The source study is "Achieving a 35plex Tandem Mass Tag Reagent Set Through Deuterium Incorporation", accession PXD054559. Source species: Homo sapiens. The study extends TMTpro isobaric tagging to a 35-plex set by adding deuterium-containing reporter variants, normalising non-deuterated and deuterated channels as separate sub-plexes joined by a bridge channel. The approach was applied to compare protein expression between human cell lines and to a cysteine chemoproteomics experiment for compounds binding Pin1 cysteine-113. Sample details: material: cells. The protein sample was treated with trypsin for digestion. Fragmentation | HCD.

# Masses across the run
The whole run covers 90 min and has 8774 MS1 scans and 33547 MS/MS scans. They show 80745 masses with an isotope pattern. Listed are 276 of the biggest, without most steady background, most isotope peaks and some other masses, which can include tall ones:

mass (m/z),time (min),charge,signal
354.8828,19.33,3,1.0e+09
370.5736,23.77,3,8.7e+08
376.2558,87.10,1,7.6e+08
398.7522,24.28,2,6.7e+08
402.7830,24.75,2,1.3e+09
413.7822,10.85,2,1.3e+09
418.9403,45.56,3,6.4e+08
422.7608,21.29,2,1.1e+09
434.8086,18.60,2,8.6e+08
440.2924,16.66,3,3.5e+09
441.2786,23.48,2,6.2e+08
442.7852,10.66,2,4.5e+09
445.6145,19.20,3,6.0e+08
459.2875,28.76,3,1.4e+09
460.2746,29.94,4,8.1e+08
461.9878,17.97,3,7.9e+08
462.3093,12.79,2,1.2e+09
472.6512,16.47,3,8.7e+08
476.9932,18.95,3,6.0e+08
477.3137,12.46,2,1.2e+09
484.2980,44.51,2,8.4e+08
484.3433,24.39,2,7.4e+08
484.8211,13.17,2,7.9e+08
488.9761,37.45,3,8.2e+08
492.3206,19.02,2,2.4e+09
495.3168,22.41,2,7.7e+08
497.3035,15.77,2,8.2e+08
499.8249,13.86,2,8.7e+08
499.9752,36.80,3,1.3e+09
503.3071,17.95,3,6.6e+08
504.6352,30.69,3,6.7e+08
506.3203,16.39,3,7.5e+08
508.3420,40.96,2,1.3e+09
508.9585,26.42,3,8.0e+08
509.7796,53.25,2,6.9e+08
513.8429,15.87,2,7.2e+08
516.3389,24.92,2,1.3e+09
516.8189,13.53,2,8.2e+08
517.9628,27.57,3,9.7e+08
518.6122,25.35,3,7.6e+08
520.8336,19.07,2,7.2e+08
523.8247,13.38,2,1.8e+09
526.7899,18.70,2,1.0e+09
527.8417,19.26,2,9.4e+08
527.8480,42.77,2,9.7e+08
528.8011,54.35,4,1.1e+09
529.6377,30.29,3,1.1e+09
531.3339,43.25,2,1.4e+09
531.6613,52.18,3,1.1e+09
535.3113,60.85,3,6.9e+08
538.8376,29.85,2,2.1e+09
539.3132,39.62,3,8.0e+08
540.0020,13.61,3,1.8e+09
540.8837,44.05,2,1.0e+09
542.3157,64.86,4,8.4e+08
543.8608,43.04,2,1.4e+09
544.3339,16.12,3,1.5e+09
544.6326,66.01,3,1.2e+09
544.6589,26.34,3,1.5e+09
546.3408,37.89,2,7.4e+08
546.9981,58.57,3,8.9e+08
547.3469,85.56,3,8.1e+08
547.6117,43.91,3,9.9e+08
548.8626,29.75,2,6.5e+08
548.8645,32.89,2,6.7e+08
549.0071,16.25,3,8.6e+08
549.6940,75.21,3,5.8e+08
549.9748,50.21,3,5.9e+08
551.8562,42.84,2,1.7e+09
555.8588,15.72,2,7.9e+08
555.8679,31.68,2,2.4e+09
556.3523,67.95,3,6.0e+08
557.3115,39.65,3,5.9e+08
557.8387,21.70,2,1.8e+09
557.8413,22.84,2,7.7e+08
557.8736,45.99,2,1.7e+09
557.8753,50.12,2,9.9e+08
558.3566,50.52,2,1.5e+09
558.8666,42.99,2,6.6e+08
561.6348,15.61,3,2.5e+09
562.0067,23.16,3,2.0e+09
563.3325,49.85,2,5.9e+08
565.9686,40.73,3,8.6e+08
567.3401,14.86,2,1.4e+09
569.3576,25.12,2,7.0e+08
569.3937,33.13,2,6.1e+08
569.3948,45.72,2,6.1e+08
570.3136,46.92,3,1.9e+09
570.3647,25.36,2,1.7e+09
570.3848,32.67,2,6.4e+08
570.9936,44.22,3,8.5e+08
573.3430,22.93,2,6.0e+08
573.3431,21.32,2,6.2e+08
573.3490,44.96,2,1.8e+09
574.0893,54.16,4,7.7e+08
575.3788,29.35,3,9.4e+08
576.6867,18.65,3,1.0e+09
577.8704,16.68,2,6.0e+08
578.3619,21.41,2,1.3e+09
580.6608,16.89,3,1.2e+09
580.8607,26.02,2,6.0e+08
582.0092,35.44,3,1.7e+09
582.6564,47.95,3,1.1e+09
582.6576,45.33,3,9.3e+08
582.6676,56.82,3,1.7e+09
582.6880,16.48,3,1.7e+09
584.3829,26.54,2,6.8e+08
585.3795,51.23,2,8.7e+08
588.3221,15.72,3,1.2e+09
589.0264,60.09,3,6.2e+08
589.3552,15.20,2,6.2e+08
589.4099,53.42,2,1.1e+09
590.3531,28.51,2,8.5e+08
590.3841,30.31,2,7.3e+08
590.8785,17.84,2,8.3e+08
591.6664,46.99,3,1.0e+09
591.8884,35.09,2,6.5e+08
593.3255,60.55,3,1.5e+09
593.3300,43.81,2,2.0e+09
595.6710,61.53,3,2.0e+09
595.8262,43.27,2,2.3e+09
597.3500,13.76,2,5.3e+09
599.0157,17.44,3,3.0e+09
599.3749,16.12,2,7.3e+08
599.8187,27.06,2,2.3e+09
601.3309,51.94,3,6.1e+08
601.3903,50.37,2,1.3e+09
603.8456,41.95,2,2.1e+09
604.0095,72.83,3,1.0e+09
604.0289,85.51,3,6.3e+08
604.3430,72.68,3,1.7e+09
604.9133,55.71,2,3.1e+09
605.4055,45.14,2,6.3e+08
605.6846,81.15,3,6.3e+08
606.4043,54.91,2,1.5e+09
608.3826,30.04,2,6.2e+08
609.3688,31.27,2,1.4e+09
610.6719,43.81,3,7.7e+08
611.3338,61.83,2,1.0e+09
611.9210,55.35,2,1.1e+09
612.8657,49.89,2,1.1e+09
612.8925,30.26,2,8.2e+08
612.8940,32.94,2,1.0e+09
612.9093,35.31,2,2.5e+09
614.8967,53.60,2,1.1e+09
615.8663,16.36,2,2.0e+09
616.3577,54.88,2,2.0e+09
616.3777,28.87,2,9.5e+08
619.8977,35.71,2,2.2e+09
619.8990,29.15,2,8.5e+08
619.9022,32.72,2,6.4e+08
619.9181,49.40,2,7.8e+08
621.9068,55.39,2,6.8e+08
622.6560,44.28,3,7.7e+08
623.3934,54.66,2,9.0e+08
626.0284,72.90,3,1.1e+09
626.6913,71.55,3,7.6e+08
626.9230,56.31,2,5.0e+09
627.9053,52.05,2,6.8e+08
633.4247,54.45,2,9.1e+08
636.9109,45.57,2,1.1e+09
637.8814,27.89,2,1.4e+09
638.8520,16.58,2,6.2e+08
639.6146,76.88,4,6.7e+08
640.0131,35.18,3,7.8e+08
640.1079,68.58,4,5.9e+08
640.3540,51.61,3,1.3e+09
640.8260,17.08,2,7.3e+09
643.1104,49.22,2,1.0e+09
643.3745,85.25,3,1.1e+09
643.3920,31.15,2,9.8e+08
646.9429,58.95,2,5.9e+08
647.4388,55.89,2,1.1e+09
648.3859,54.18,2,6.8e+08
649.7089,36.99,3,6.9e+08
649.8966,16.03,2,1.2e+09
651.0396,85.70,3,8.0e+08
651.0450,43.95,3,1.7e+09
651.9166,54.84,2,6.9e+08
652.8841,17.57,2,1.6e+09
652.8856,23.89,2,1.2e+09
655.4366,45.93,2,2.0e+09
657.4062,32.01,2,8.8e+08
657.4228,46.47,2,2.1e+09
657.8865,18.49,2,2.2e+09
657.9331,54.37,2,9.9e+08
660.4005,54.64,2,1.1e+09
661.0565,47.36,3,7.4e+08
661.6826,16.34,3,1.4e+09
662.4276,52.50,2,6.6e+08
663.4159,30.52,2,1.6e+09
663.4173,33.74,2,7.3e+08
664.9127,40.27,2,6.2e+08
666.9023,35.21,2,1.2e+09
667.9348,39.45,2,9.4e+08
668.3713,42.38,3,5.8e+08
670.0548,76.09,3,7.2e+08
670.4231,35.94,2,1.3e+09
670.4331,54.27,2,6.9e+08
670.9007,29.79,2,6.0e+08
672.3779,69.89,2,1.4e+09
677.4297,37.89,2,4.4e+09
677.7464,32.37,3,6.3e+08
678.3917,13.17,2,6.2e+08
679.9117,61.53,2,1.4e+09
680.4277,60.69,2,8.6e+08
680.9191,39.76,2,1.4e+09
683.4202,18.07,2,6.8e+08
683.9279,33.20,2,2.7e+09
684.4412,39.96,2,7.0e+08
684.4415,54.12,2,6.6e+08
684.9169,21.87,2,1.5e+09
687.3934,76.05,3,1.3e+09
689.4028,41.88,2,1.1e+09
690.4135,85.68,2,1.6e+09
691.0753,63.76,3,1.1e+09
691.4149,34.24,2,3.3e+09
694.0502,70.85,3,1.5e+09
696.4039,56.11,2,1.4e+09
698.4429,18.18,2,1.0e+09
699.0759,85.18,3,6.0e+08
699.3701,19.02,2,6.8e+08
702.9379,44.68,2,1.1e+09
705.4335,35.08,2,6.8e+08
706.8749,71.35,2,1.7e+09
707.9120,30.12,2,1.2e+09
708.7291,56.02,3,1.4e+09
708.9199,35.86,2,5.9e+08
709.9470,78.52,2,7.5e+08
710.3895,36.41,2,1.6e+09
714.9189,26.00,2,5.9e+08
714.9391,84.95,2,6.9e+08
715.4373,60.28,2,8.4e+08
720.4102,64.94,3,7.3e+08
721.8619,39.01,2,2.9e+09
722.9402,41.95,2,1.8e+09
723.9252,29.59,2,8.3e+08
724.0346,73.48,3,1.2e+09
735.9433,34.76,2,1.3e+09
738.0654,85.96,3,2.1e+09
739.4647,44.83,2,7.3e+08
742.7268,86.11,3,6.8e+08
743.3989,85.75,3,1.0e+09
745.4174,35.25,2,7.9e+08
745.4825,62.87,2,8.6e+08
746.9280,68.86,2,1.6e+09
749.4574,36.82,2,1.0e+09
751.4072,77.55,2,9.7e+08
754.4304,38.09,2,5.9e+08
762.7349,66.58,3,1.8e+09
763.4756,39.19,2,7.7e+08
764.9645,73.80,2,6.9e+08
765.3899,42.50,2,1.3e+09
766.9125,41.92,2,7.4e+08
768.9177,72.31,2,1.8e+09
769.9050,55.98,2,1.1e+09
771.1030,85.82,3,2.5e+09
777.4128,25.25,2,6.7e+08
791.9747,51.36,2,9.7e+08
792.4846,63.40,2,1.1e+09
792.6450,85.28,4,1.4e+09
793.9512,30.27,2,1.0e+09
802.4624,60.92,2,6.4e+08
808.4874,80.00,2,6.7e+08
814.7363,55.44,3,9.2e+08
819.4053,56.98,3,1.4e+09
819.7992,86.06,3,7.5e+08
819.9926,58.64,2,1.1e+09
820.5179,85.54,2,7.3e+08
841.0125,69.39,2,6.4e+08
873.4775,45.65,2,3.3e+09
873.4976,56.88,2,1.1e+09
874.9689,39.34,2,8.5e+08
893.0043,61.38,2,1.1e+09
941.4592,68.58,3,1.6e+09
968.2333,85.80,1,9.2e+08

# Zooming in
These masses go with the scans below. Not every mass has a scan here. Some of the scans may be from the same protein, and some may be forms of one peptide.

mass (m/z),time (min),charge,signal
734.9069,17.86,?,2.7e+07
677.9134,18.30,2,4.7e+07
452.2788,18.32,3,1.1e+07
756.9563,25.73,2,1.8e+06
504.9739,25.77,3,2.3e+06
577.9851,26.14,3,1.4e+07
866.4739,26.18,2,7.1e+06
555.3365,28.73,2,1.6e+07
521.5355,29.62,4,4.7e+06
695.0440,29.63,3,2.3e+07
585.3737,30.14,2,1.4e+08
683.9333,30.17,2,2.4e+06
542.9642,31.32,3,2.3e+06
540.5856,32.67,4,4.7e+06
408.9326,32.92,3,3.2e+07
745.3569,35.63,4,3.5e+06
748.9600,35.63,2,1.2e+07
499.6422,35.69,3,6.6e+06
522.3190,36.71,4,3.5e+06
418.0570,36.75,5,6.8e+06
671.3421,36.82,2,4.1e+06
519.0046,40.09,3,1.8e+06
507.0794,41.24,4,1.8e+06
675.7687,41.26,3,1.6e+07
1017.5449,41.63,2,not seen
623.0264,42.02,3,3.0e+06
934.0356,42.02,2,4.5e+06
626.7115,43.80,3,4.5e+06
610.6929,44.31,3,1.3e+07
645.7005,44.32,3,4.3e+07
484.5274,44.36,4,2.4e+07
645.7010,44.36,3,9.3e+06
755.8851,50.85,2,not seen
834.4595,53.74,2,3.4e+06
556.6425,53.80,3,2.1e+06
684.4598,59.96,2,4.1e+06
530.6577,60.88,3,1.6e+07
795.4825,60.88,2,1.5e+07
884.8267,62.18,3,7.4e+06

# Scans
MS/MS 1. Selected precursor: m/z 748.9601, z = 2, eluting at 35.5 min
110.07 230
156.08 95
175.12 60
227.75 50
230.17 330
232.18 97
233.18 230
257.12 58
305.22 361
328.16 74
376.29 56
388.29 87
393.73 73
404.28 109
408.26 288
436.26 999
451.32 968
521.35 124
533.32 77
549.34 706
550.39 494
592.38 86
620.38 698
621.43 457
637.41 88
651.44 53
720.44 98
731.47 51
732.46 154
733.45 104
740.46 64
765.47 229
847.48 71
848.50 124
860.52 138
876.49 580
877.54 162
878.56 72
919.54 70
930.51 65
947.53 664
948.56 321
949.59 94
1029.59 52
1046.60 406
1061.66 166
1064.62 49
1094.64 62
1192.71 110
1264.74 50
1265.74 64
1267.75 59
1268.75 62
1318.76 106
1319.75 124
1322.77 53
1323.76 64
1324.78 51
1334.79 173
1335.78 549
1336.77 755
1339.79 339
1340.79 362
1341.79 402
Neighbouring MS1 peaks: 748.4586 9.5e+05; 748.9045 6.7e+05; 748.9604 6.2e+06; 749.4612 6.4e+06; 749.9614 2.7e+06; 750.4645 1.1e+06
Peptide: (tmtpro)-MLAQQAVK(tmtpro) (prob. 99%)
Ions assigned: QQ internal at 257.12, whole tag at 305.22, AQQ internal at 328.16, a_1 at 408.26, b_1 at 436.26, y_1 at 451.32, a_2 at 521.35, b_2 at 549.34, y_2 at 550.39, a_3 at 592.38, b_3 at 620.38, y_3 at 621.43, y_4-H2O at 731.47, y_4-NH3 at 732.46, a_5 at 848.50, y_5-NH3 at 860.52, b_5 at 876.49, y_5 at 877.54, a_6 at 919.54, b_6-NH3 at 930.51, b_6 at 947.53, b_7 at 1046.60, y_7 at 1061.66

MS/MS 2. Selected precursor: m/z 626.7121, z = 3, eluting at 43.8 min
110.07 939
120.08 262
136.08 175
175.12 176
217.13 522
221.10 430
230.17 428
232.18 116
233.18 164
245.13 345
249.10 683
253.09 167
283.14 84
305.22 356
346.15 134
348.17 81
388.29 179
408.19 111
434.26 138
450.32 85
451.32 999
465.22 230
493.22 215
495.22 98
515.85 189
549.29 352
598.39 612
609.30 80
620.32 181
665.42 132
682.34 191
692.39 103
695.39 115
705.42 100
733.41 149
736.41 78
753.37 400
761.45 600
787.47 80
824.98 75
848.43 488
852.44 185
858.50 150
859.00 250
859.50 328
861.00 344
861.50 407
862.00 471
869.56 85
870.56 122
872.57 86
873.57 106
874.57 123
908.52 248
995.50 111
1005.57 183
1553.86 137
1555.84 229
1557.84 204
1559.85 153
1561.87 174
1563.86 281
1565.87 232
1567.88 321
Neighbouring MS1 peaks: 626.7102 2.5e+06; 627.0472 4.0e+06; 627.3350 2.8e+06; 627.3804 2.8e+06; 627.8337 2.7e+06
Peptide: (tmtpro)-EDALDFK(tmtpro)K(tmtpro) (prob. 99%)
Ions assigned: imm F at 120.08, whole tag at 305.22, b_1 at 434.26, y_1 at 451.32, y_3++ at 515.85, b_2 at 549.29, b_3 at 620.32, y_6++ at 665.42, b_4 at 733.41, b_5 at 848.43, b_6 at 995.50

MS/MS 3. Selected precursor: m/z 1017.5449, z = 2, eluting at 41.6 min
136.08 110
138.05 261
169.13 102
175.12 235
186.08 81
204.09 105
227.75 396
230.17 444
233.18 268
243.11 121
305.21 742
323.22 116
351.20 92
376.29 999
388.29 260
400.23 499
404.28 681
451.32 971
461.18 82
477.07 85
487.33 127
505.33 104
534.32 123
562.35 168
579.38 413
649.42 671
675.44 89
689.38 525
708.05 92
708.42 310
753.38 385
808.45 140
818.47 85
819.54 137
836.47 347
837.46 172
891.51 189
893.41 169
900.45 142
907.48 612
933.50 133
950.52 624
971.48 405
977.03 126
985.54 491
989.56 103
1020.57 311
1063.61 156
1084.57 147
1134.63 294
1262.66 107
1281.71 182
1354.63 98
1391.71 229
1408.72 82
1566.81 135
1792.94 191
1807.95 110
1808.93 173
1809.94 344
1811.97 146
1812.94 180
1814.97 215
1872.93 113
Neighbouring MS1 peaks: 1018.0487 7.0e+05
Peptide: (tmtpro)-VM(ox)SDFAINQEQK(tmtpro) (prob. 99%)
Ions assigned: whole tag at 305.21, a_1 at 376.29, b_1 at 404.28, y_1 at 451.32, y_2-NH3 at 562.35, y_2 at 579.38, b_4-CH4SO at 689.38, y_3 at 708.42, b_4 at 753.38, y_4-H2O at 818.47, y_4 at 836.47, b_5 at 900.45, b_6-CH4SO at 907.48, y_5-NH3 at 933.50, y_5 at 950.52, b_6 at 971.48, parent-CH4SO++ at 985.54, b_7-CH4SO at 1020.57, y_6 at 1063.61, b_7 at 1084.57, y_7 at 1134.63, b_9-CH4SO at 1262.66, y_8 at 1281.71, b_10-CH4SO at 1391.71, y_11-CH4SO at 1566.81

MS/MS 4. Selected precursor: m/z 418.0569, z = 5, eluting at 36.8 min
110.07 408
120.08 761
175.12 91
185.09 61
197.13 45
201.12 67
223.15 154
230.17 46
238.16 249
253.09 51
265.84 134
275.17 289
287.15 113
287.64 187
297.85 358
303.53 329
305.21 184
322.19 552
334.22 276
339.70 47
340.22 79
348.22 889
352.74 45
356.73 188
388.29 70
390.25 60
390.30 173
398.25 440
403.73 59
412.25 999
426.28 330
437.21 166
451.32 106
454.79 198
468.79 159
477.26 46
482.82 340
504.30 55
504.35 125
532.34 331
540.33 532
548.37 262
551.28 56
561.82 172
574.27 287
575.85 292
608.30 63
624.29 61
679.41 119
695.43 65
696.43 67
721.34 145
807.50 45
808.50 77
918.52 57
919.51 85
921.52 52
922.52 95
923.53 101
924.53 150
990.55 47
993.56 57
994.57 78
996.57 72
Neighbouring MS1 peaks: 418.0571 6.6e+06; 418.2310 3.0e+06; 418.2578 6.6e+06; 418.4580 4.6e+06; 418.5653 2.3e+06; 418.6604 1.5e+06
Peptide: (tmtpro)-RPHQIADLFRPK(tmtpro) (prob. 99%)
Ions assigned: imm H at 110.07, imm F at 120.08, b_4+++ at 275.17, whole tag at 305.21, b_3-NH3++ at 339.70, b_3++ at 348.22, y_3++ at 352.74, b_4-NH3++ at 403.73, b_4++ at 412.25, y_4++ at 426.28, y_1 at 451.32, b_5++ at 468.79, y_5++ at 482.82, b_6++ at 504.30, y_6++ at 540.33, y_2 at 548.37, b_7++ at 561.82, y_7++ at 575.85, b_3 at 695.43, y_9++ at 696.43
Probable second peptide in the scan: (tmtpro)-NIFHDFR [z=3] - y_1 at 175.12, y_2 at 322.19, y_3 at 437.21, b_2 at 532.34, y_4 at 574.27, b_3 at 679.41, y_5 at 721.34

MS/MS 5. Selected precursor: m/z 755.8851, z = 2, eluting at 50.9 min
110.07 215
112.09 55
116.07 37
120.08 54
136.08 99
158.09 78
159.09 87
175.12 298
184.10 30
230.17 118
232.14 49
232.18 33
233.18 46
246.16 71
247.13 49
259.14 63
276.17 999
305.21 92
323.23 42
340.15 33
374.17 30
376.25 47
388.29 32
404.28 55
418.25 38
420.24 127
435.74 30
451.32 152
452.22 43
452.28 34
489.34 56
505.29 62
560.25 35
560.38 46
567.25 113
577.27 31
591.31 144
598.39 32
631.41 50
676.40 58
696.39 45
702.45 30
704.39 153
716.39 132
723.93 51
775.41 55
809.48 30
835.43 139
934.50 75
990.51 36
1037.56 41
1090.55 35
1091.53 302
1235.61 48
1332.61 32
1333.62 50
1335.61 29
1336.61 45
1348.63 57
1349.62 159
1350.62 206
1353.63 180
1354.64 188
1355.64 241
Peptide: (tmtpro)-DGNIMVWDTR (prob. 99%)
Ions assigned: imm R-NH3 at 112.09, y_1-NH3 at 158.09, imm W at 159.09, y_1 at 175.12, y_2-NH3 at 259.14, y_2 at 276.17, whole tag at 305.21, y_3-NH3 at 374.17, b_1 at 420.24, y_7-NH3++ at 452.22, y_4-NH3 at 560.25, y_4 at 577.27, b_3 at 591.31, a_4 at 676.40, b_4 at 704.39, b_5 at 835.43, b_6 at 934.50, y_9 at 1091.53, b_8 at 1235.61

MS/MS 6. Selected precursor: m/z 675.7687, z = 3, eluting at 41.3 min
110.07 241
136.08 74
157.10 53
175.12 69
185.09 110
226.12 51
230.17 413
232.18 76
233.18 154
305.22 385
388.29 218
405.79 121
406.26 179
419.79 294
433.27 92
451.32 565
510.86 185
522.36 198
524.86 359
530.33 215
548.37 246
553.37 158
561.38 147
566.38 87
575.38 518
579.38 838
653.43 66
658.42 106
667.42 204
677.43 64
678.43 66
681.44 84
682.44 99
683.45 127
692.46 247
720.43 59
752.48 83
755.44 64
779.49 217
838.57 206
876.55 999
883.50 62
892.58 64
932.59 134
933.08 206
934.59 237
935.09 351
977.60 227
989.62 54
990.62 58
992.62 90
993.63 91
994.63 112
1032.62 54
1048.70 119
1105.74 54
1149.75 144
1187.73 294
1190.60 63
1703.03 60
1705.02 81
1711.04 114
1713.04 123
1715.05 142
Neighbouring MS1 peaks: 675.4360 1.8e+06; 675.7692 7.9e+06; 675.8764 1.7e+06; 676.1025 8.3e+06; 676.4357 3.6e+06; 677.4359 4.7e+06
Peptide: (tmtpro)-TK(tmtpro)PLTPSIGAK(tmtpro) (prob. 99%)
Ions assigned: PS-CO internal at 157.10, PS internal at 185.09, whole tag at 305.22, b_1 at 406.26, b_2++ at 419.79, y_1 at 451.32, y_2 at 522.36, b_4++ at 524.86, b_5-H2O++ at 566.38, b_5++ at 575.38, y_3 at 579.38, b_7-H2O++ at 658.42, b_7++ at 667.42, y_4 at 692.46, b_9++ at 752.48, y_5 at 779.49, b_2 at 838.57, y_6 at 876.55, y_7 at 977.60, b_4 at 1048.70, b_5 at 1149.75, y_9 at 1187.73

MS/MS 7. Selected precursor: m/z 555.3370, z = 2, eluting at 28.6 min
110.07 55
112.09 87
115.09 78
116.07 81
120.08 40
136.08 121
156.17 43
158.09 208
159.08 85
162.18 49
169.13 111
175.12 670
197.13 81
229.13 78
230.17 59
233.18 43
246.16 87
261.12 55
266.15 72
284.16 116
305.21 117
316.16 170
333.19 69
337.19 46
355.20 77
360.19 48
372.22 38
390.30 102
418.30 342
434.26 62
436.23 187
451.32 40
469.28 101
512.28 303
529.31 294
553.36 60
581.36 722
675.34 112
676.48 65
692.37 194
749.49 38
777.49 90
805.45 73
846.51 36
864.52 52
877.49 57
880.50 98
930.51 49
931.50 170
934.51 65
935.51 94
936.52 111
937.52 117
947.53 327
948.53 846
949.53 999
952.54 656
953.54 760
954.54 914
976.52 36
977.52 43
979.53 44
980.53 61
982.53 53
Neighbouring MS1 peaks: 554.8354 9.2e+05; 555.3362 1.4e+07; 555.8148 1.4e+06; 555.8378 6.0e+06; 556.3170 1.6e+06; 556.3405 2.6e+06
Peptide: (tmtpro)-LYPVSAR (prob. 99%)
Ions assigned: imm R-NH3 at 112.09, imm Y at 136.08, y_1-NH3 at 158.09, y_1 at 175.12, y_2-NH3 at 229.13, y_2 at 246.16, PVS-H2O internal at 266.15, PVS internal at 284.16, whole tag at 305.21, y_3-NH3 at 316.16, y_3 at 333.19, PVSA internal at 355.20, YPV internal at 360.19, a_1 at 390.30, b_1 at 418.30, y_5-NH3 at 512.28, y_5 at 529.31, a_2 at 553.36, b_2 at 581.36, y_6-NH3 at 675.34, y_6 at 692.37, a_4 at 749.49, b_4 at 777.49, b_5-H2O at 846.51, b_5 at 864.52

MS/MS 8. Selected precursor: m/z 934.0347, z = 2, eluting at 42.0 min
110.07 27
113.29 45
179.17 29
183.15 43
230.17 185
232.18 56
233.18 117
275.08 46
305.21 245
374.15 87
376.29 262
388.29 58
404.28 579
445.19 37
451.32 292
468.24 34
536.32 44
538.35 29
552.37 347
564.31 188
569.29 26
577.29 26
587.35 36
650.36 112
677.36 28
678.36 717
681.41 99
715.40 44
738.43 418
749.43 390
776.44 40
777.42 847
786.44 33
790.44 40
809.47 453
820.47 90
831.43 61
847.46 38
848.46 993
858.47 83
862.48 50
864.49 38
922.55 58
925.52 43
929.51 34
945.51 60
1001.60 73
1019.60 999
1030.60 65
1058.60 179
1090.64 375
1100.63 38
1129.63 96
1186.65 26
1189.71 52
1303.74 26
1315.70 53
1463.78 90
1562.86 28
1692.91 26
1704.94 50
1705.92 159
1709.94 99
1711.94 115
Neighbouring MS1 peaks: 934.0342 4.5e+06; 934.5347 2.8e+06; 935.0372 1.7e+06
Peptide: (tmtpro)-VC(cam)NVAPIAGETK(tmtpro) (prob. 99%)
Ions assigned: C(cam)N internal at 275.08, whole tag at 305.21, C(cam)NV internal at 374.15, a_1 at 376.29, b_1 at 404.28, C(cam)NVA internal at 445.19, y_1 at 451.32, PIAGE internal at 468.24, a_2 at 536.32, y_2 at 552.37, b_2 at 564.31, PIAGET internal at 569.29, a_3 at 650.36, b_3 at 678.36, y_3 at 681.41, y_4 at 738.43, a_4 at 749.43, b_4 at 777.42, y_5 at 809.47, a_5 at 820.47, b_5-NH3 at 831.43, b_5 at 848.46, y_6 at 922.55, parent-NH3++ at 925.52, b_6 at 945.51, y_7-H2O at 1001.60, y_7 at 1019.60, a_7 at 1030.60, b_7 at 1058.60, y_8 at 1090.64, b_8 at 1129.63, b_9 at 1186.65, y_9 at 1189.71, y_10 at 1303.74, b_10 at 1315.70, y_11 at 1463.78

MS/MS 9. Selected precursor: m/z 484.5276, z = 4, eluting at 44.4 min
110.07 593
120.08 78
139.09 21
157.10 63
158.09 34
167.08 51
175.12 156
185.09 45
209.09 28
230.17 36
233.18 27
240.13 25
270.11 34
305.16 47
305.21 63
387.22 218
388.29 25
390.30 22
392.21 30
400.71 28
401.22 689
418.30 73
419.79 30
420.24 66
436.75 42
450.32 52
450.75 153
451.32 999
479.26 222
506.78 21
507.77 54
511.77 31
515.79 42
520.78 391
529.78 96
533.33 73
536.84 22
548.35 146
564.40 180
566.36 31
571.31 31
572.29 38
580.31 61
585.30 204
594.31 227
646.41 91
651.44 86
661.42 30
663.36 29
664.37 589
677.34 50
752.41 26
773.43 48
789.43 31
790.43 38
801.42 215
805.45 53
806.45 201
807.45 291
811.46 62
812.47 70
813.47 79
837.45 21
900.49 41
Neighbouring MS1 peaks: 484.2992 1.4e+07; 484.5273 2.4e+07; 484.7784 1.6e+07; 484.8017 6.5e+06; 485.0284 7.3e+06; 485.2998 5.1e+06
Peptide: (tmtpro)-LMDHVGTEPSIK(tmtpro) (prob. 99%)
Ions assigned: imm H at 110.07, VG internal at 157.10, PS-H2O internal at 167.08, PS internal at 185.09, whole tag at 305.21, a_1 at 390.30, b_4-H2O++ at 392.21, b_4++ at 401.22, b_1 at 418.30, b_5++ at 450.75, y_1 at 451.32, b_6++ at 479.26, b_7-H2O++ at 520.78, b_7++ at 529.78, y_2 at 564.40, b_8-H2O++ at 585.30, b_8++ at 594.31, y_3 at 651.44, b_3 at 664.37, b_10-H2O++ at 677.34, a_4 at 773.43, b_4 at 801.42, b_5 at 900.49

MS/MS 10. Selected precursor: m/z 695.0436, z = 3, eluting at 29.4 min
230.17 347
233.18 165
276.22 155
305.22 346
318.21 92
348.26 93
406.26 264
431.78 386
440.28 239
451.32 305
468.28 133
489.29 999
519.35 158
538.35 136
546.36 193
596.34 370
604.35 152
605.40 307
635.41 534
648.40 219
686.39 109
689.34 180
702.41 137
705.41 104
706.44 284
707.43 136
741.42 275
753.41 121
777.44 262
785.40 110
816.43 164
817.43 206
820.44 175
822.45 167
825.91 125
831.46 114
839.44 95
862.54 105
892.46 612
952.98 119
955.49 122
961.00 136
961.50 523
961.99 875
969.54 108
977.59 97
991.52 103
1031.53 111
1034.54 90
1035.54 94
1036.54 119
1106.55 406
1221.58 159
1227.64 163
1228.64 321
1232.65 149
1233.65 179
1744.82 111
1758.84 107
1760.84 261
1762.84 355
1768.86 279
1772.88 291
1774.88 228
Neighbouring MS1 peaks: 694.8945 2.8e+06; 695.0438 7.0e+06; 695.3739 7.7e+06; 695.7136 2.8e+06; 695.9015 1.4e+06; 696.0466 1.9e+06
Peptide: (tmtpro)-TLEEDVDDRAPSK(tmtpro) (prob. 99%)
Ions assigned: whole tag at 305.22, y_3++ at 318.21, b_1 at 406.26, y_5++ at 431.78, y_1 at 451.32, y_6++ at 489.29, b_2 at 519.35, y_2 at 538.35, y_8++ at 596.34, y_3 at 635.41, b_9++ at 689.34, y_4 at 706.44, b_4 at 777.44, y_12++ at 839.44, y_5 at 862.54, b_5 at 892.46, b_6 at 991.52, b_7 at 1106.55, b_8 at 1221.58

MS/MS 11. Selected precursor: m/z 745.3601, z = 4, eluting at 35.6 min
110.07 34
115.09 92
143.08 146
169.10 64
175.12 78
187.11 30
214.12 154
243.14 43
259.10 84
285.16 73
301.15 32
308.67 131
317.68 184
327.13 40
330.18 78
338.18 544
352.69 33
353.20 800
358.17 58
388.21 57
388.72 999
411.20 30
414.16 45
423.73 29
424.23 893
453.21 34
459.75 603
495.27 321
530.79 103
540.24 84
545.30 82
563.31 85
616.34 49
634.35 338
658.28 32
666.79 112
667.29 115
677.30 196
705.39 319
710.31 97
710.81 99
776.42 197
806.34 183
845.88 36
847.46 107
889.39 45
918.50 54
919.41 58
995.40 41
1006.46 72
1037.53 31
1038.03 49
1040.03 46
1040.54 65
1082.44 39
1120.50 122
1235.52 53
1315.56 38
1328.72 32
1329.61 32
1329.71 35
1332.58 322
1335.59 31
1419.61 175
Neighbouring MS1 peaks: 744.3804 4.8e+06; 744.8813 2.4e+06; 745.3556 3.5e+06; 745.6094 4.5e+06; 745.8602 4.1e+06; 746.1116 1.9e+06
Peptide: (tmtpro)-GGGSAAAAAAAAASGGGVSPDNSIEHSDYR (prob. 99%)
Ions assigned: imm H at 110.07, y_1 at 175.12, AAA internal at 214.12, SGGG internal at 259.10, AAAA internal at 285.16, SAAA internal at 301.15, PDN internal at 327.13, y_2 at 338.18, SPDN internal at 414.16, y_3 at 453.21, y_4 at 540.24, b_4-H2O at 545.30, b_4 at 563.31, b_5-H2O at 616.34, b_5 at 634.35, y_11-NH3++ at 658.28, y_11++ at 666.79, y_11++ M+1 at 667.29, y_5 at 677.30, b_6 at 705.39, y_12++ at 710.31, y_12++ M+1 at 710.81, b_7 at 776.42, y_6 at 806.34, b_8 at 847.46, b_9 at 918.50, y_8 at 1006.46, y_9 at 1120.50, y_10 at 1235.52, y_11-NH3 at 1315.56, y_11 at 1332.58, y_12 at 1419.61

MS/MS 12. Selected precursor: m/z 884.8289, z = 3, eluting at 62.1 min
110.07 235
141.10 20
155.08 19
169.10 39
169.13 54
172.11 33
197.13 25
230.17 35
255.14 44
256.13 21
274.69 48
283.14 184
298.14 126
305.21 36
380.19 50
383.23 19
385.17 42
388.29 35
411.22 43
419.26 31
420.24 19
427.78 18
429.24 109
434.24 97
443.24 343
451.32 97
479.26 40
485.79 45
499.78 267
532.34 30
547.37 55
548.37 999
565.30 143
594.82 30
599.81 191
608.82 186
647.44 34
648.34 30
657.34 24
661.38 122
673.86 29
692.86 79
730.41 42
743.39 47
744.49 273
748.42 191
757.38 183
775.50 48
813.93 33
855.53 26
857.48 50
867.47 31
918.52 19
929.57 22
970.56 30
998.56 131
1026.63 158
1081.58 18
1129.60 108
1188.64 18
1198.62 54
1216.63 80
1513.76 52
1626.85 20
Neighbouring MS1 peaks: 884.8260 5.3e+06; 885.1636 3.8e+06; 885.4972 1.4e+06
Peptide: (tmtpro)-NLESHLMSPAEIPGQPVPK(tmtpro) (prob. 99%)
Ions assigned: imm H at 110.07, PA-CO internal at 141.10, PG internal at 155.08, PA internal at 169.10, PV-CO internal at 169.13, PV internal at 197.13, SPA internal at 256.13, y_2++ at 274.69, PGQ internal at 283.14, PAE internal at 298.14, whole tag at 305.21, PGQP internal at 380.19, SPAE internal at 385.17, PAEI internal at 411.22, b_1 at 419.26, b_5-H2O++ at 434.24, b_5++ at 443.24, y_1 at 451.32, PGQPV internal at 479.26, b_6++ at 499.78, b_2 at 532.34, y_2 at 548.37, b_7++ at 565.30, b_8-H2O++ at 599.81, b_8++ at 608.82, y_3 at 647.44, b_9-H2O++ at 648.34, b_9++ at 657.34, b_3 at 661.38, b_10++ at 692.86, b_4-H2O at 730.41, y_4 at 744.49, b_4 at 748.42, b_11++ at 757.38, b_12++ at 813.93, y_5-NH3 at 855.53, b_5-H2O at 867.47, y_6 at 929.57, a_6 at 970.56, b_6 at 998.56, y_7 at 1026.63, b_7 at 1129.60, a_8 at 1188.64, b_8-H2O at 1198.62, b_8 at 1216.63, b_11 at 1513.76, b_12 at 1626.85

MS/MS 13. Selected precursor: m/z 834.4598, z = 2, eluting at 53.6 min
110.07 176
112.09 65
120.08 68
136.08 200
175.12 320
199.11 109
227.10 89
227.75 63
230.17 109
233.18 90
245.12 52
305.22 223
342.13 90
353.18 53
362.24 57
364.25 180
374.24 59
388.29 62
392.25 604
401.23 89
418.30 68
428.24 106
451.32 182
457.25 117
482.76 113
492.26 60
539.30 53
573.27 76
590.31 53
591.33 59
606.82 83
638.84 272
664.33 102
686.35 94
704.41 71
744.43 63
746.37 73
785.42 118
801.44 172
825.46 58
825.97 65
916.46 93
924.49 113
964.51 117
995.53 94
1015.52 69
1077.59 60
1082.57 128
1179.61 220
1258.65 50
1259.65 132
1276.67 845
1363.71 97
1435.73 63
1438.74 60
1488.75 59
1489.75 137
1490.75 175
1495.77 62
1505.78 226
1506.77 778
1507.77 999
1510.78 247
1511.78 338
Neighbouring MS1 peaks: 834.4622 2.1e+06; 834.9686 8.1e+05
Peptide: (tmtpro)-SPPSAGYLVMVSR (prob. 99%)
Ions assigned: imm R-NH3 at 112.09, imm Y at 136.08, y_1 at 175.12, y_2-NH3 at 245.12, whole tag at 305.22, PPSA internal at 353.18, a_1 at 364.25, b_1 at 392.25, y_4 at 492.26, PPSAGY internal at 573.27, y_11++ at 590.31, y_5 at 591.33, y_12++ at 638.84, y_6 at 704.41, b_5 at 744.43, b_6 at 801.44, parent-H2O++ at 825.46, y_8 at 924.49, b_7 at 964.51, y_9 at 995.53, b_8 at 1077.59, y_10 at 1082.57, y_11 at 1179.61, y_12-H2O at 1258.65, y_12-NH3 at 1259.65, y_12 at 1276.67

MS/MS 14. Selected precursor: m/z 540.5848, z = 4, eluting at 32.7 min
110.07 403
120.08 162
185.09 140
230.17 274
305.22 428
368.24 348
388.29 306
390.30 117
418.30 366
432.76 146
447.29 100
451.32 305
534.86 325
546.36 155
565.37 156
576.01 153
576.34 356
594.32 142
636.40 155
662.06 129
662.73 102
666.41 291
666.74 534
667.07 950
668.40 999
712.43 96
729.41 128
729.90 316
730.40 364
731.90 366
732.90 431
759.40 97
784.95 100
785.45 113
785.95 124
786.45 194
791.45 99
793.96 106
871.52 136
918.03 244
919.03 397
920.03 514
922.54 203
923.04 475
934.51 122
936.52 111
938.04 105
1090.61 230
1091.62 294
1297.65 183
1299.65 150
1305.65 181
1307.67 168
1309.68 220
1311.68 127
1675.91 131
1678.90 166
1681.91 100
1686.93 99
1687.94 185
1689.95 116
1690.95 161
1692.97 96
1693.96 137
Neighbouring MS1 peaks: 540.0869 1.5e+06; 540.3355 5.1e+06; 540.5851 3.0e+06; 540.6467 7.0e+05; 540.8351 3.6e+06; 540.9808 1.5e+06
Peptide: (tmtpro)-IFAK(tmtpro)PEEQRK(tmtpro) as its M+1 isotope (prob. 99%)
Ions assigned: imm F at 120.08, whole tag at 305.22, y_3++ at 368.24, a_1 at 390.30, b_1 at 418.30, y_4++ at 432.76, y_1 at 451.32, b_4++ at 534.86, b_2 at 565.37, b_3 at 636.40, b_7++ at 712.43, y_6 at 1090.61, y_6 M+1 at 1091.62

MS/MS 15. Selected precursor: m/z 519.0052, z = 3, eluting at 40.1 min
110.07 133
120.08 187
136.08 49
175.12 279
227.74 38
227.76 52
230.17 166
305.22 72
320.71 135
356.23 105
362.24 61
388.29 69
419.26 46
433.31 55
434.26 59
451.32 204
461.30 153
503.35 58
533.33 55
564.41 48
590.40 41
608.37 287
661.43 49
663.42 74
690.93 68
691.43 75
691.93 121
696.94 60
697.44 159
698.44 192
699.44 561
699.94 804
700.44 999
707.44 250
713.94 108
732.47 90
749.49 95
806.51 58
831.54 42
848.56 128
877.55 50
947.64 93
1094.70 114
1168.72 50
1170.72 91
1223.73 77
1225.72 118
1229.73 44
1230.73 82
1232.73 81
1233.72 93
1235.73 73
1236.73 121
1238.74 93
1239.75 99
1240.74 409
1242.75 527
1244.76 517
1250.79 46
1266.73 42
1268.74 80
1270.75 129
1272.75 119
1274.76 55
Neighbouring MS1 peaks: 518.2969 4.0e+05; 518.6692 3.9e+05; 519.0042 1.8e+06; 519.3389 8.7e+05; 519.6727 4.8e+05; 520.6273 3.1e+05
Peptide: (tmtpro)-GVFVVAAK(tmtpro)R (prob. 99%)
Ions assigned: imm F at 120.08, y_1 at 175.12, whole tag at 305.22, b_1 at 362.24, a_2 at 433.31, b_2 at 461.30, y_2-NH3 at 590.40, b_3 at 608.37, y_3-NH3 at 661.43, b_4 at 707.44, y_4-NH3 at 732.47, y_4 at 749.49, b_5 at 806.51, y_5-NH3 at 831.54, y_5 at 848.56, b_6 at 877.55, y_6 at 947.64, y_7 at 1094.70

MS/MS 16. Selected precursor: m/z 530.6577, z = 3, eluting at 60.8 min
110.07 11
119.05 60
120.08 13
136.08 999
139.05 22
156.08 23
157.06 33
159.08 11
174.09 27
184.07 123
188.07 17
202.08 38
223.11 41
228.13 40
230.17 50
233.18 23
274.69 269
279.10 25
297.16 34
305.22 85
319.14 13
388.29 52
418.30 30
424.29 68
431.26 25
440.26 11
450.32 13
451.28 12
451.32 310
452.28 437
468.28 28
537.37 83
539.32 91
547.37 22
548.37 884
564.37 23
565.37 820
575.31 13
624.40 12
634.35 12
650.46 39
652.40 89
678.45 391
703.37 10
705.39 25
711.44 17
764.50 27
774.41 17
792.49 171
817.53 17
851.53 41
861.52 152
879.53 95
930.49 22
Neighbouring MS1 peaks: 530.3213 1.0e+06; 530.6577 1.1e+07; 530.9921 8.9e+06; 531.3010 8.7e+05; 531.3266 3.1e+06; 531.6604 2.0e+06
Peptide: (tmtpro)-FIINSYPK(tmtpro) (prob. 99%)
Ions assigned: imm F at 120.08, imm Y at 136.08, NS-CO internal at 174.09, NS-H2O internal at 184.07, NS internal at 202.08, IN internal at 228.13, y_2++ at 274.69, whole tag at 305.22, a_1 at 424.29, y_1 at 451.32, b_1 at 452.28, a_2 at 537.37, y_2 at 548.37, b_2 at 565.37, a_3 at 650.46, b_3 at 678.45, y_3 at 711.44, a_4 at 764.50, b_4 at 792.49, a_5 at 851.53, b_5-H2O at 861.52, b_5 at 879.53

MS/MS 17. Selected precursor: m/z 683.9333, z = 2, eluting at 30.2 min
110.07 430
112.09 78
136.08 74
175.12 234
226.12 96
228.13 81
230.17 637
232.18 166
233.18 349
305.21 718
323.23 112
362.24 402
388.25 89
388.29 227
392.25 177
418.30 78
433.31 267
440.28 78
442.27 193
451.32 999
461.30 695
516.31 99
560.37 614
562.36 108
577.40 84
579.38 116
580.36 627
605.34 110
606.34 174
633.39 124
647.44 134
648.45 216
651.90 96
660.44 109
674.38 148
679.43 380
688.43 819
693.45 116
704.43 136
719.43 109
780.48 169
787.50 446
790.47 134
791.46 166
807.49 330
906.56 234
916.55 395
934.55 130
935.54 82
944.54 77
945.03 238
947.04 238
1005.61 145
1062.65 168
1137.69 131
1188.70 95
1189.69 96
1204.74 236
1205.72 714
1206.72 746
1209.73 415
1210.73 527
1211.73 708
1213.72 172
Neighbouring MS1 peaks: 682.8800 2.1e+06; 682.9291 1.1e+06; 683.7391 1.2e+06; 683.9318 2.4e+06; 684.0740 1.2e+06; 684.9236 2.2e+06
Peptide: (tmtpro)-GVVQVEK(tmtpro) (prob. 99%)
Ions assigned: whole tag at 305.21, b_1 at 362.24, a_2 at 433.31, y_1 at 451.32, b_2 at 461.30, b_3 at 560.37, y_2-H2O at 562.36, y_2 at 580.36, a_4 at 660.44, y_3 at 679.43, b_4 at 688.43, b_5 at 787.50, y_4 at 807.49, y_5 at 906.56, b_6 at 916.55

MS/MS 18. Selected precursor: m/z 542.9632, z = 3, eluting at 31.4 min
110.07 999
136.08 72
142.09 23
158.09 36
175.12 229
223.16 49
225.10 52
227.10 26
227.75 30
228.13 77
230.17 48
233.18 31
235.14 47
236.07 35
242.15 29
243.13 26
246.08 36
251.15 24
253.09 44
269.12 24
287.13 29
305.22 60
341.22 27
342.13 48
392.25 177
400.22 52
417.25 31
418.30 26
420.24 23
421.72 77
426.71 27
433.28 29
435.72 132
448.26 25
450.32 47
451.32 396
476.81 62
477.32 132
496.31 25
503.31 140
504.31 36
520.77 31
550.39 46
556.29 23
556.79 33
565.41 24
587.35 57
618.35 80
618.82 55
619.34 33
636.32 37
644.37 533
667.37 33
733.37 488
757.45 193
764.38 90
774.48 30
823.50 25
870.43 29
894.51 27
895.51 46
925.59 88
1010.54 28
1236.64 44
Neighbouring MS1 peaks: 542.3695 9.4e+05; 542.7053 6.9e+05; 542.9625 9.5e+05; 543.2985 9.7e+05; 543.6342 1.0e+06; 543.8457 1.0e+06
Peptide: (tmtpro)-SPEDHIGAVLER (prob. 99%)
Ions assigned: imm H at 110.07, y_1-NH3 at 158.09, y_1 at 175.12, HI-CO internal at 223.16, DH-CO internal at 225.10, PE internal at 227.10, GAV internal at 228.13, IGA internal at 242.15, LE internal at 243.13, HI internal at 251.15, DH internal at 253.09, y_2-NH3 at 287.13, whole tag at 305.22, IGAV internal at 341.22, PED internal at 342.13, b_1 at 392.25, y_3-NH3 at 400.22, y_3 at 417.25, b_5-H2O++ at 426.71, b_5++ at 435.72, b_7++ at 520.77, b_8++ at 556.29, y_5 at 587.35, b_3 at 618.35, y_6 at 644.37, b_4 at 733.37, y_7 at 757.45, b_5 at 870.43, y_8 at 894.51

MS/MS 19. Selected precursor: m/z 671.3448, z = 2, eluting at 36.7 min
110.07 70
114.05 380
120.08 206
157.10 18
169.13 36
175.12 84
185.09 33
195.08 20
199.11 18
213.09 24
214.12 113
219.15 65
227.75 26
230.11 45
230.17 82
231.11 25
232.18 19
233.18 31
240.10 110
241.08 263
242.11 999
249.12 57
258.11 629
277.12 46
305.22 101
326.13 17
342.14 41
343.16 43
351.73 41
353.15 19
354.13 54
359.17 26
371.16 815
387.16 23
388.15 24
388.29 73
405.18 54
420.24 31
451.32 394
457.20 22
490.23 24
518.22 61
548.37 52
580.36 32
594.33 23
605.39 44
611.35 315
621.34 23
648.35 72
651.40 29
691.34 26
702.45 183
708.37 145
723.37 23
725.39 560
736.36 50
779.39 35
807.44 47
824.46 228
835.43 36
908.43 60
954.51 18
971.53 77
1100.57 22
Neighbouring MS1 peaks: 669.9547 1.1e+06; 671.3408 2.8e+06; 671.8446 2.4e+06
Peptide: (ac)-AQEFVNC(cam)K(tmtpro) (prob. 99%)
Ions assigned: b_1 at 114.05, imm F at 120.08, a_2 at 214.12, QE-CO internal at 230.11, QE-H2O internal at 240.10, b_2 at 242.11, EF-CO internal at 249.12, QE internal at 258.11, EF internal at 277.12, whole tag at 305.22, a_3 at 343.16, b_3-H2O at 353.15, b_3-NH3 at 354.13, b_3 at 371.16, QEF-H2O internal at 387.16, QEF internal at 405.18, y_1 at 451.32, a_4 at 490.23, b_4 at 518.22, y_2-NH3 at 594.33, y_2 at 611.35, y_3-NH3 at 708.37, y_3 at 725.39, y_4-NH3 at 807.44, y_4 at 824.46, y_5-NH3 at 954.51, y_5 at 971.53, y_6 at 1100.57
Probable second peptide in the scan: (tmtpro)-DVEMEPVQQAEK(tmtpro) [z=3] - y_2 at 580.36, b_3 at 648.35, y_3 at 651.40, b_4 at 779.39, b_5 at 908.43

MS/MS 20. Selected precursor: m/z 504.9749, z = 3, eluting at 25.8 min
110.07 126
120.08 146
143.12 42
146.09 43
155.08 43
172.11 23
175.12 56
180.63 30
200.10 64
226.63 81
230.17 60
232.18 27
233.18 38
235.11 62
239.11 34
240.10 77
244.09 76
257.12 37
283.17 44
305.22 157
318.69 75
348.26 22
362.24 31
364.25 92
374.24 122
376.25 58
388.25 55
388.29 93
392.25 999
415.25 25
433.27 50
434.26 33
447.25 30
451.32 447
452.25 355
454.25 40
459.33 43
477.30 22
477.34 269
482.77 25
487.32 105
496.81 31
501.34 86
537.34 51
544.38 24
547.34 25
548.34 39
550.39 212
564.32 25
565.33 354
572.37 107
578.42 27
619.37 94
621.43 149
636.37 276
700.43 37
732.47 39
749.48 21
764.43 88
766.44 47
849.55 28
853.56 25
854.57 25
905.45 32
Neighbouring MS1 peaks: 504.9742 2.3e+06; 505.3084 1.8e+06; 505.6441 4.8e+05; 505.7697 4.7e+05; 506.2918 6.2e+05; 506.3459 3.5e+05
Against scan 1, this peptide measures about 16.00 Da heavier. Recurring here: scan 1's y_1, y_2 and y_3. Moved by the same mass: that scan's b_1 to 452.25, b_2 to 565.33, b_3 to 636.37.
Peptide: (tmtpro)-M(ox)LAQQAVK(tmtpro) (prob. 99%)
Ions assigned: whole tag at 305.22, y_1 at 451.32, b_1 at 452.25, b_2-CH4SO at 501.34, a_2 at 537.34, y_2 at 550.39, b_2 at 565.33, b_3-CH4SO at 572.37, y_3 at 621.43, b_3 at 636.37, b_4-CH4SO at 700.43, y_4-NH3 at 732.47, y_4 at 749.48, b_4 at 764.43

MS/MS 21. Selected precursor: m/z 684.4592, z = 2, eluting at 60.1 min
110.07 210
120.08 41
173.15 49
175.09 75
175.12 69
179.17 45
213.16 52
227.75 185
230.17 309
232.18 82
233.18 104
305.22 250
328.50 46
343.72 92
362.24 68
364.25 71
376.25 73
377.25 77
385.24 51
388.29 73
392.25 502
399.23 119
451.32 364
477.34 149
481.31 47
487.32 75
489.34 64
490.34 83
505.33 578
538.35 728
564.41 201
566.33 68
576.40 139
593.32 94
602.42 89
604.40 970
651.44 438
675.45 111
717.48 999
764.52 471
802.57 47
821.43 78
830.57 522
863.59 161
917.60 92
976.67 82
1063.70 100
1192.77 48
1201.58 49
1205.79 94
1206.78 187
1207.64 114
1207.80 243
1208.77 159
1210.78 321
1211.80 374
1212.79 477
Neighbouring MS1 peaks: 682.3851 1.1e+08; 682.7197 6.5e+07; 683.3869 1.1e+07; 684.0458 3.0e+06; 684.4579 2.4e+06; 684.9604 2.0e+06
Peptide: (tmtpro)-SLVLISK(tmtpro) (prob. 70%) / (tmtpro)-SLVIISK(tmtpro) (prob. 15%) / (tmtpro)-SLVILSK(tmtpro) (prob. 15%)
These differ only by I and L, which have the same mass.
Ions assigned (best match): LV internal at 213.16, whole tag at 305.22, a_1 at 364.25, b_1 at 392.25, y_1 at 451.32, a_2 at 477.34, b_2-H2O at 487.32, b_2 at 505.33, y_2 at 538.35, a_3 at 576.40, b_3 at 604.40, y_3 at 651.44, parent-H2O++ at 675.45, b_4 at 717.48, y_4 at 764.52, a_5 at 802.57, b_5 at 830.57, y_5 at 863.59, b_6 at 917.60, y_6 at 976.67

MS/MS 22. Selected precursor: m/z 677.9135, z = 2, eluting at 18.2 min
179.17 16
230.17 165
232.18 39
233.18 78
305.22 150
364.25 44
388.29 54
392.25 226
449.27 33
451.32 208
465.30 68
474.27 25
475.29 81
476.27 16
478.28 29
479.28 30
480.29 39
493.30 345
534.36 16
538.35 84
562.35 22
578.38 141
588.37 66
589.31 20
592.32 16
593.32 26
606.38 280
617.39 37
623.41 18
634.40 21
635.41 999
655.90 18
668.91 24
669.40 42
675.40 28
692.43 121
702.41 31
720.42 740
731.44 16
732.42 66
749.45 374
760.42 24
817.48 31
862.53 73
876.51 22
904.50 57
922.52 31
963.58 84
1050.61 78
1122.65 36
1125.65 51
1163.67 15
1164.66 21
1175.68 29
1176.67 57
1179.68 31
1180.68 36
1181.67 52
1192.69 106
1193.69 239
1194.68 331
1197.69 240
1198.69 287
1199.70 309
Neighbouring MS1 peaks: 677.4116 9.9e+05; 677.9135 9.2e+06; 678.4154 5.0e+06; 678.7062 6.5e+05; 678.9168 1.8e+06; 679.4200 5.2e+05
Peptide: (tmtpro)-STINPSK(tmtpro) (prob. 99%)
Ions assigned: whole tag at 305.22, a_1 at 364.25, b_1 at 392.25, y_1 at 451.32, a_2 at 465.30, b_2-H2O at 475.29, b_2 at 493.30, y_2 at 538.35, a_3 at 578.38, b_3-H2O at 588.37, b_3 at 606.38, y_3-H2O at 617.39, y_3 at 635.41, parent-H2O++ at 668.91, parent-NH3++ at 669.40, a_4 at 692.43, b_4-H2O at 702.41, b_4 at 720.42, y_4-H2O at 731.44, y_4-NH3 at 732.42, y_4 at 749.45, b_5 at 817.48, y_5 at 862.53, a_6 at 876.51, b_6 at 904.50, y_6 at 963.58

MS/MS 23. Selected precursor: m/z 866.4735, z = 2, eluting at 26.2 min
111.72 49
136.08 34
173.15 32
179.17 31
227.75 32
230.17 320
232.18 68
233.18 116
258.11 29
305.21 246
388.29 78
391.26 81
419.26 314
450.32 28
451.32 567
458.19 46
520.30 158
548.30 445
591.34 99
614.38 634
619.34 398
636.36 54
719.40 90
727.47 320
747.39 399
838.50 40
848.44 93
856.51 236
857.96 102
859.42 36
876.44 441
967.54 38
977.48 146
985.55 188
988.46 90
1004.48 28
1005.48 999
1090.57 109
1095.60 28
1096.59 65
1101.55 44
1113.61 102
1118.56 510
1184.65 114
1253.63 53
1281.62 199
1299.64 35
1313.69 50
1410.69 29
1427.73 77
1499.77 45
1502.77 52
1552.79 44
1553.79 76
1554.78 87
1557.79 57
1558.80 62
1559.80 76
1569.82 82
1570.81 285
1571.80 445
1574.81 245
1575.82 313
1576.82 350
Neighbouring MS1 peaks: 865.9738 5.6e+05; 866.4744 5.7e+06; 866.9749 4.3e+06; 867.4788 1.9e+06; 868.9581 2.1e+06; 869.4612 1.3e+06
Peptide: (tmtpro)-NEAQEEIYK(tmtpro) (prob. 99%)
Ions assigned: imm Y at 136.08, QE internal at 258.11, whole tag at 305.21, a_1 at 391.26, b_1 at 419.26, y_1 at 451.32, EAQE internal at 458.19, a_2 at 520.30, b_2 at 548.30, a_3 at 591.34, y_2 at 614.38, b_3 at 619.34, a_4 at 719.40, y_3 at 727.47, b_4 at 747.39, y_4-H2O at 838.50, a_5 at 848.44, y_4 at 856.51, parent-NH3++ at 857.96, b_5-NH3 at 859.42, b_5 at 876.44, y_5-H2O at 967.54, a_6 at 977.48, y_5 at 985.55, b_6-NH3 at 988.46, b_6 at 1005.48, a_7 at 1090.57, y_6-H2O at 1095.60, y_6-NH3 at 1096.59, b_7-NH3 at 1101.55, y_6 at 1113.61, b_7 at 1118.56, y_7 at 1184.65, a_8 at 1253.63, b_8 at 1281.62, y_8 at 1313.69

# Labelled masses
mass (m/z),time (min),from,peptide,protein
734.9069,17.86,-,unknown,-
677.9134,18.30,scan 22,(tmtpro)-STINPSK(tmtpro),GNL2
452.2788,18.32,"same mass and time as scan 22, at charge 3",(tmtpro)-STINPSK(tmtpro),GNL2
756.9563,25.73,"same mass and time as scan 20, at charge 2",(tmtpro)-M(ox)LAQQAVK(tmtpro),RPN2
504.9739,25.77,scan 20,(tmtpro)-M(ox)LAQQAVK(tmtpro),RPN2
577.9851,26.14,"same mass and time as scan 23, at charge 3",(tmtpro)-NEAQEEIYK(tmtpro),GNL2
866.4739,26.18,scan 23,(tmtpro)-NEAQEEIYK(tmtpro),GNL2
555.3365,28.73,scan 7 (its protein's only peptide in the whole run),(tmtpro)-LYPVSAR,ATP6AP1 (rests on one peptide)
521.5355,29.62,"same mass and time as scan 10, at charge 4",(tmtpro)-TLEEDVDDRAPSK(tmtpro),GNL2
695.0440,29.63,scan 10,(tmtpro)-TLEEDVDDRAPSK(tmtpro),GNL2
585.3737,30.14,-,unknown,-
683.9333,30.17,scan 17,(tmtpro)-GVVQVEK(tmtpro),GNL2
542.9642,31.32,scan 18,(tmtpro)-SPEDHIGAVLER,GNL2
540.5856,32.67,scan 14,(tmtpro)-IFAK(tmtpro)PEEQRK(tmtpro) as its M+1 isotope,GNL2
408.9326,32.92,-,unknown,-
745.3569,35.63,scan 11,(tmtpro)-GGGSAAAAAAAAASGGGVSPDNSIEHSDYR,PBX2
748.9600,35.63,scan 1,(tmtpro)-MLAQQAVK(tmtpro),RPN2
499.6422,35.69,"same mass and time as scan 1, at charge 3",(tmtpro)-MLAQQAVK(tmtpro),RPN2
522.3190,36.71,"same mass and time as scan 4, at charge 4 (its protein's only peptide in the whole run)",(tmtpro)-RPHQIADLFRPK(tmtpro),MTARC1 (rests on one peptide)
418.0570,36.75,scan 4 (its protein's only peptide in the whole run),(tmtpro)-RPHQIADLFRPK(tmtpro),MTARC1 (rests on one peptide)
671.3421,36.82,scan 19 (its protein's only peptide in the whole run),(ac)-AQEFVNC(cam)K(tmtpro),GLRX (rests on one peptide)
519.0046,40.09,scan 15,(tmtpro)-GVFVVAAK(tmtpro)R,ACAA2
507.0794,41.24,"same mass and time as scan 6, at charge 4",(tmtpro)-TK(tmtpro)PLTPSIGAK(tmtpro),CDK13
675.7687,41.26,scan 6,(tmtpro)-TK(tmtpro)PLTPSIGAK(tmtpro),CDK13
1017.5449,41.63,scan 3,(tmtpro)-VM(ox)SDFAINQEQK(tmtpro),PTCD3
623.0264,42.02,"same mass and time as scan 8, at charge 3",(tmtpro)-VC(cam)NVAPIAGETK(tmtpro),GNL2
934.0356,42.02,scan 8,(tmtpro)-VC(cam)NVAPIAGETK(tmtpro),GNL2
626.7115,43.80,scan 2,(tmtpro)-EDALDFK(tmtpro)K(tmtpro),CDK13
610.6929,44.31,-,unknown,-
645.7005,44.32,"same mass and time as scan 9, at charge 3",(tmtpro)-LMDHVGTEPSIK(tmtpro),RPN2
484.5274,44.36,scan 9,(tmtpro)-LMDHVGTEPSIK(tmtpro),RPN2
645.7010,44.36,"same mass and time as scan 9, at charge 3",(tmtpro)-LMDHVGTEPSIK(tmtpro),RPN2
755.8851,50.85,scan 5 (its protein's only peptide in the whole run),(tmtpro)-DGNIMVWDTR,DTL (rests on one peptide)
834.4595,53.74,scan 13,(tmtpro)-SPPSAGYLVMVSR,CSPG4
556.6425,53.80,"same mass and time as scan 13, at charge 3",(tmtpro)-SPPSAGYLVMVSR,CSPG4
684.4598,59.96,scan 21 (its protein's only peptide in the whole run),(tmtpro)-SLVLISK(tmtpro) (I or L uncertain),DENND6A (or a close relative) (rests on one peptide)
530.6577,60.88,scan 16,(tmtpro)-FIINSYPK(tmtpro),PTCD3
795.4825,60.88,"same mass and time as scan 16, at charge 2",(tmtpro)-FIINSYPK(tmtpro),PTCD3
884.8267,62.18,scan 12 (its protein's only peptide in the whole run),(tmtpro)-NLESHLMSPAEIPGQPVPK(tmtpro),EIF4ENIF1 (rests on one peptide)

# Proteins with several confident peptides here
- Scans 1, 9 and 20: 2 peptides of Dolichyl-diphosphooligosaccharide--protein glycosyltransferase subunit 2 (RPN2, P04844). These scans cover residues 218-229 and 620-627 of its 631 residues.
- Scans 2 and 6: 2 peptides of Cyclin-dependent kinase 13 (CDK13, Q14004). These scans cover residues 584-594 and 775-782 of its 1512 residues.
- Scans 3 and 16: 2 peptides of Small ribosomal subunit protein mS39 (PTCD3, Q96EY7). These scans cover residues 119-126 and 649-660 of its 689 residues.
- Scans 8, 10, 14, 17, 18, 22 and 23: 7 peptides of Nucleolar GTP-binding protein 2 (GNL2, Q13823). These scans cover residues 10-16, 191-199, 335-346, 380-386, 389-400 and 632-654 of its 731 residues.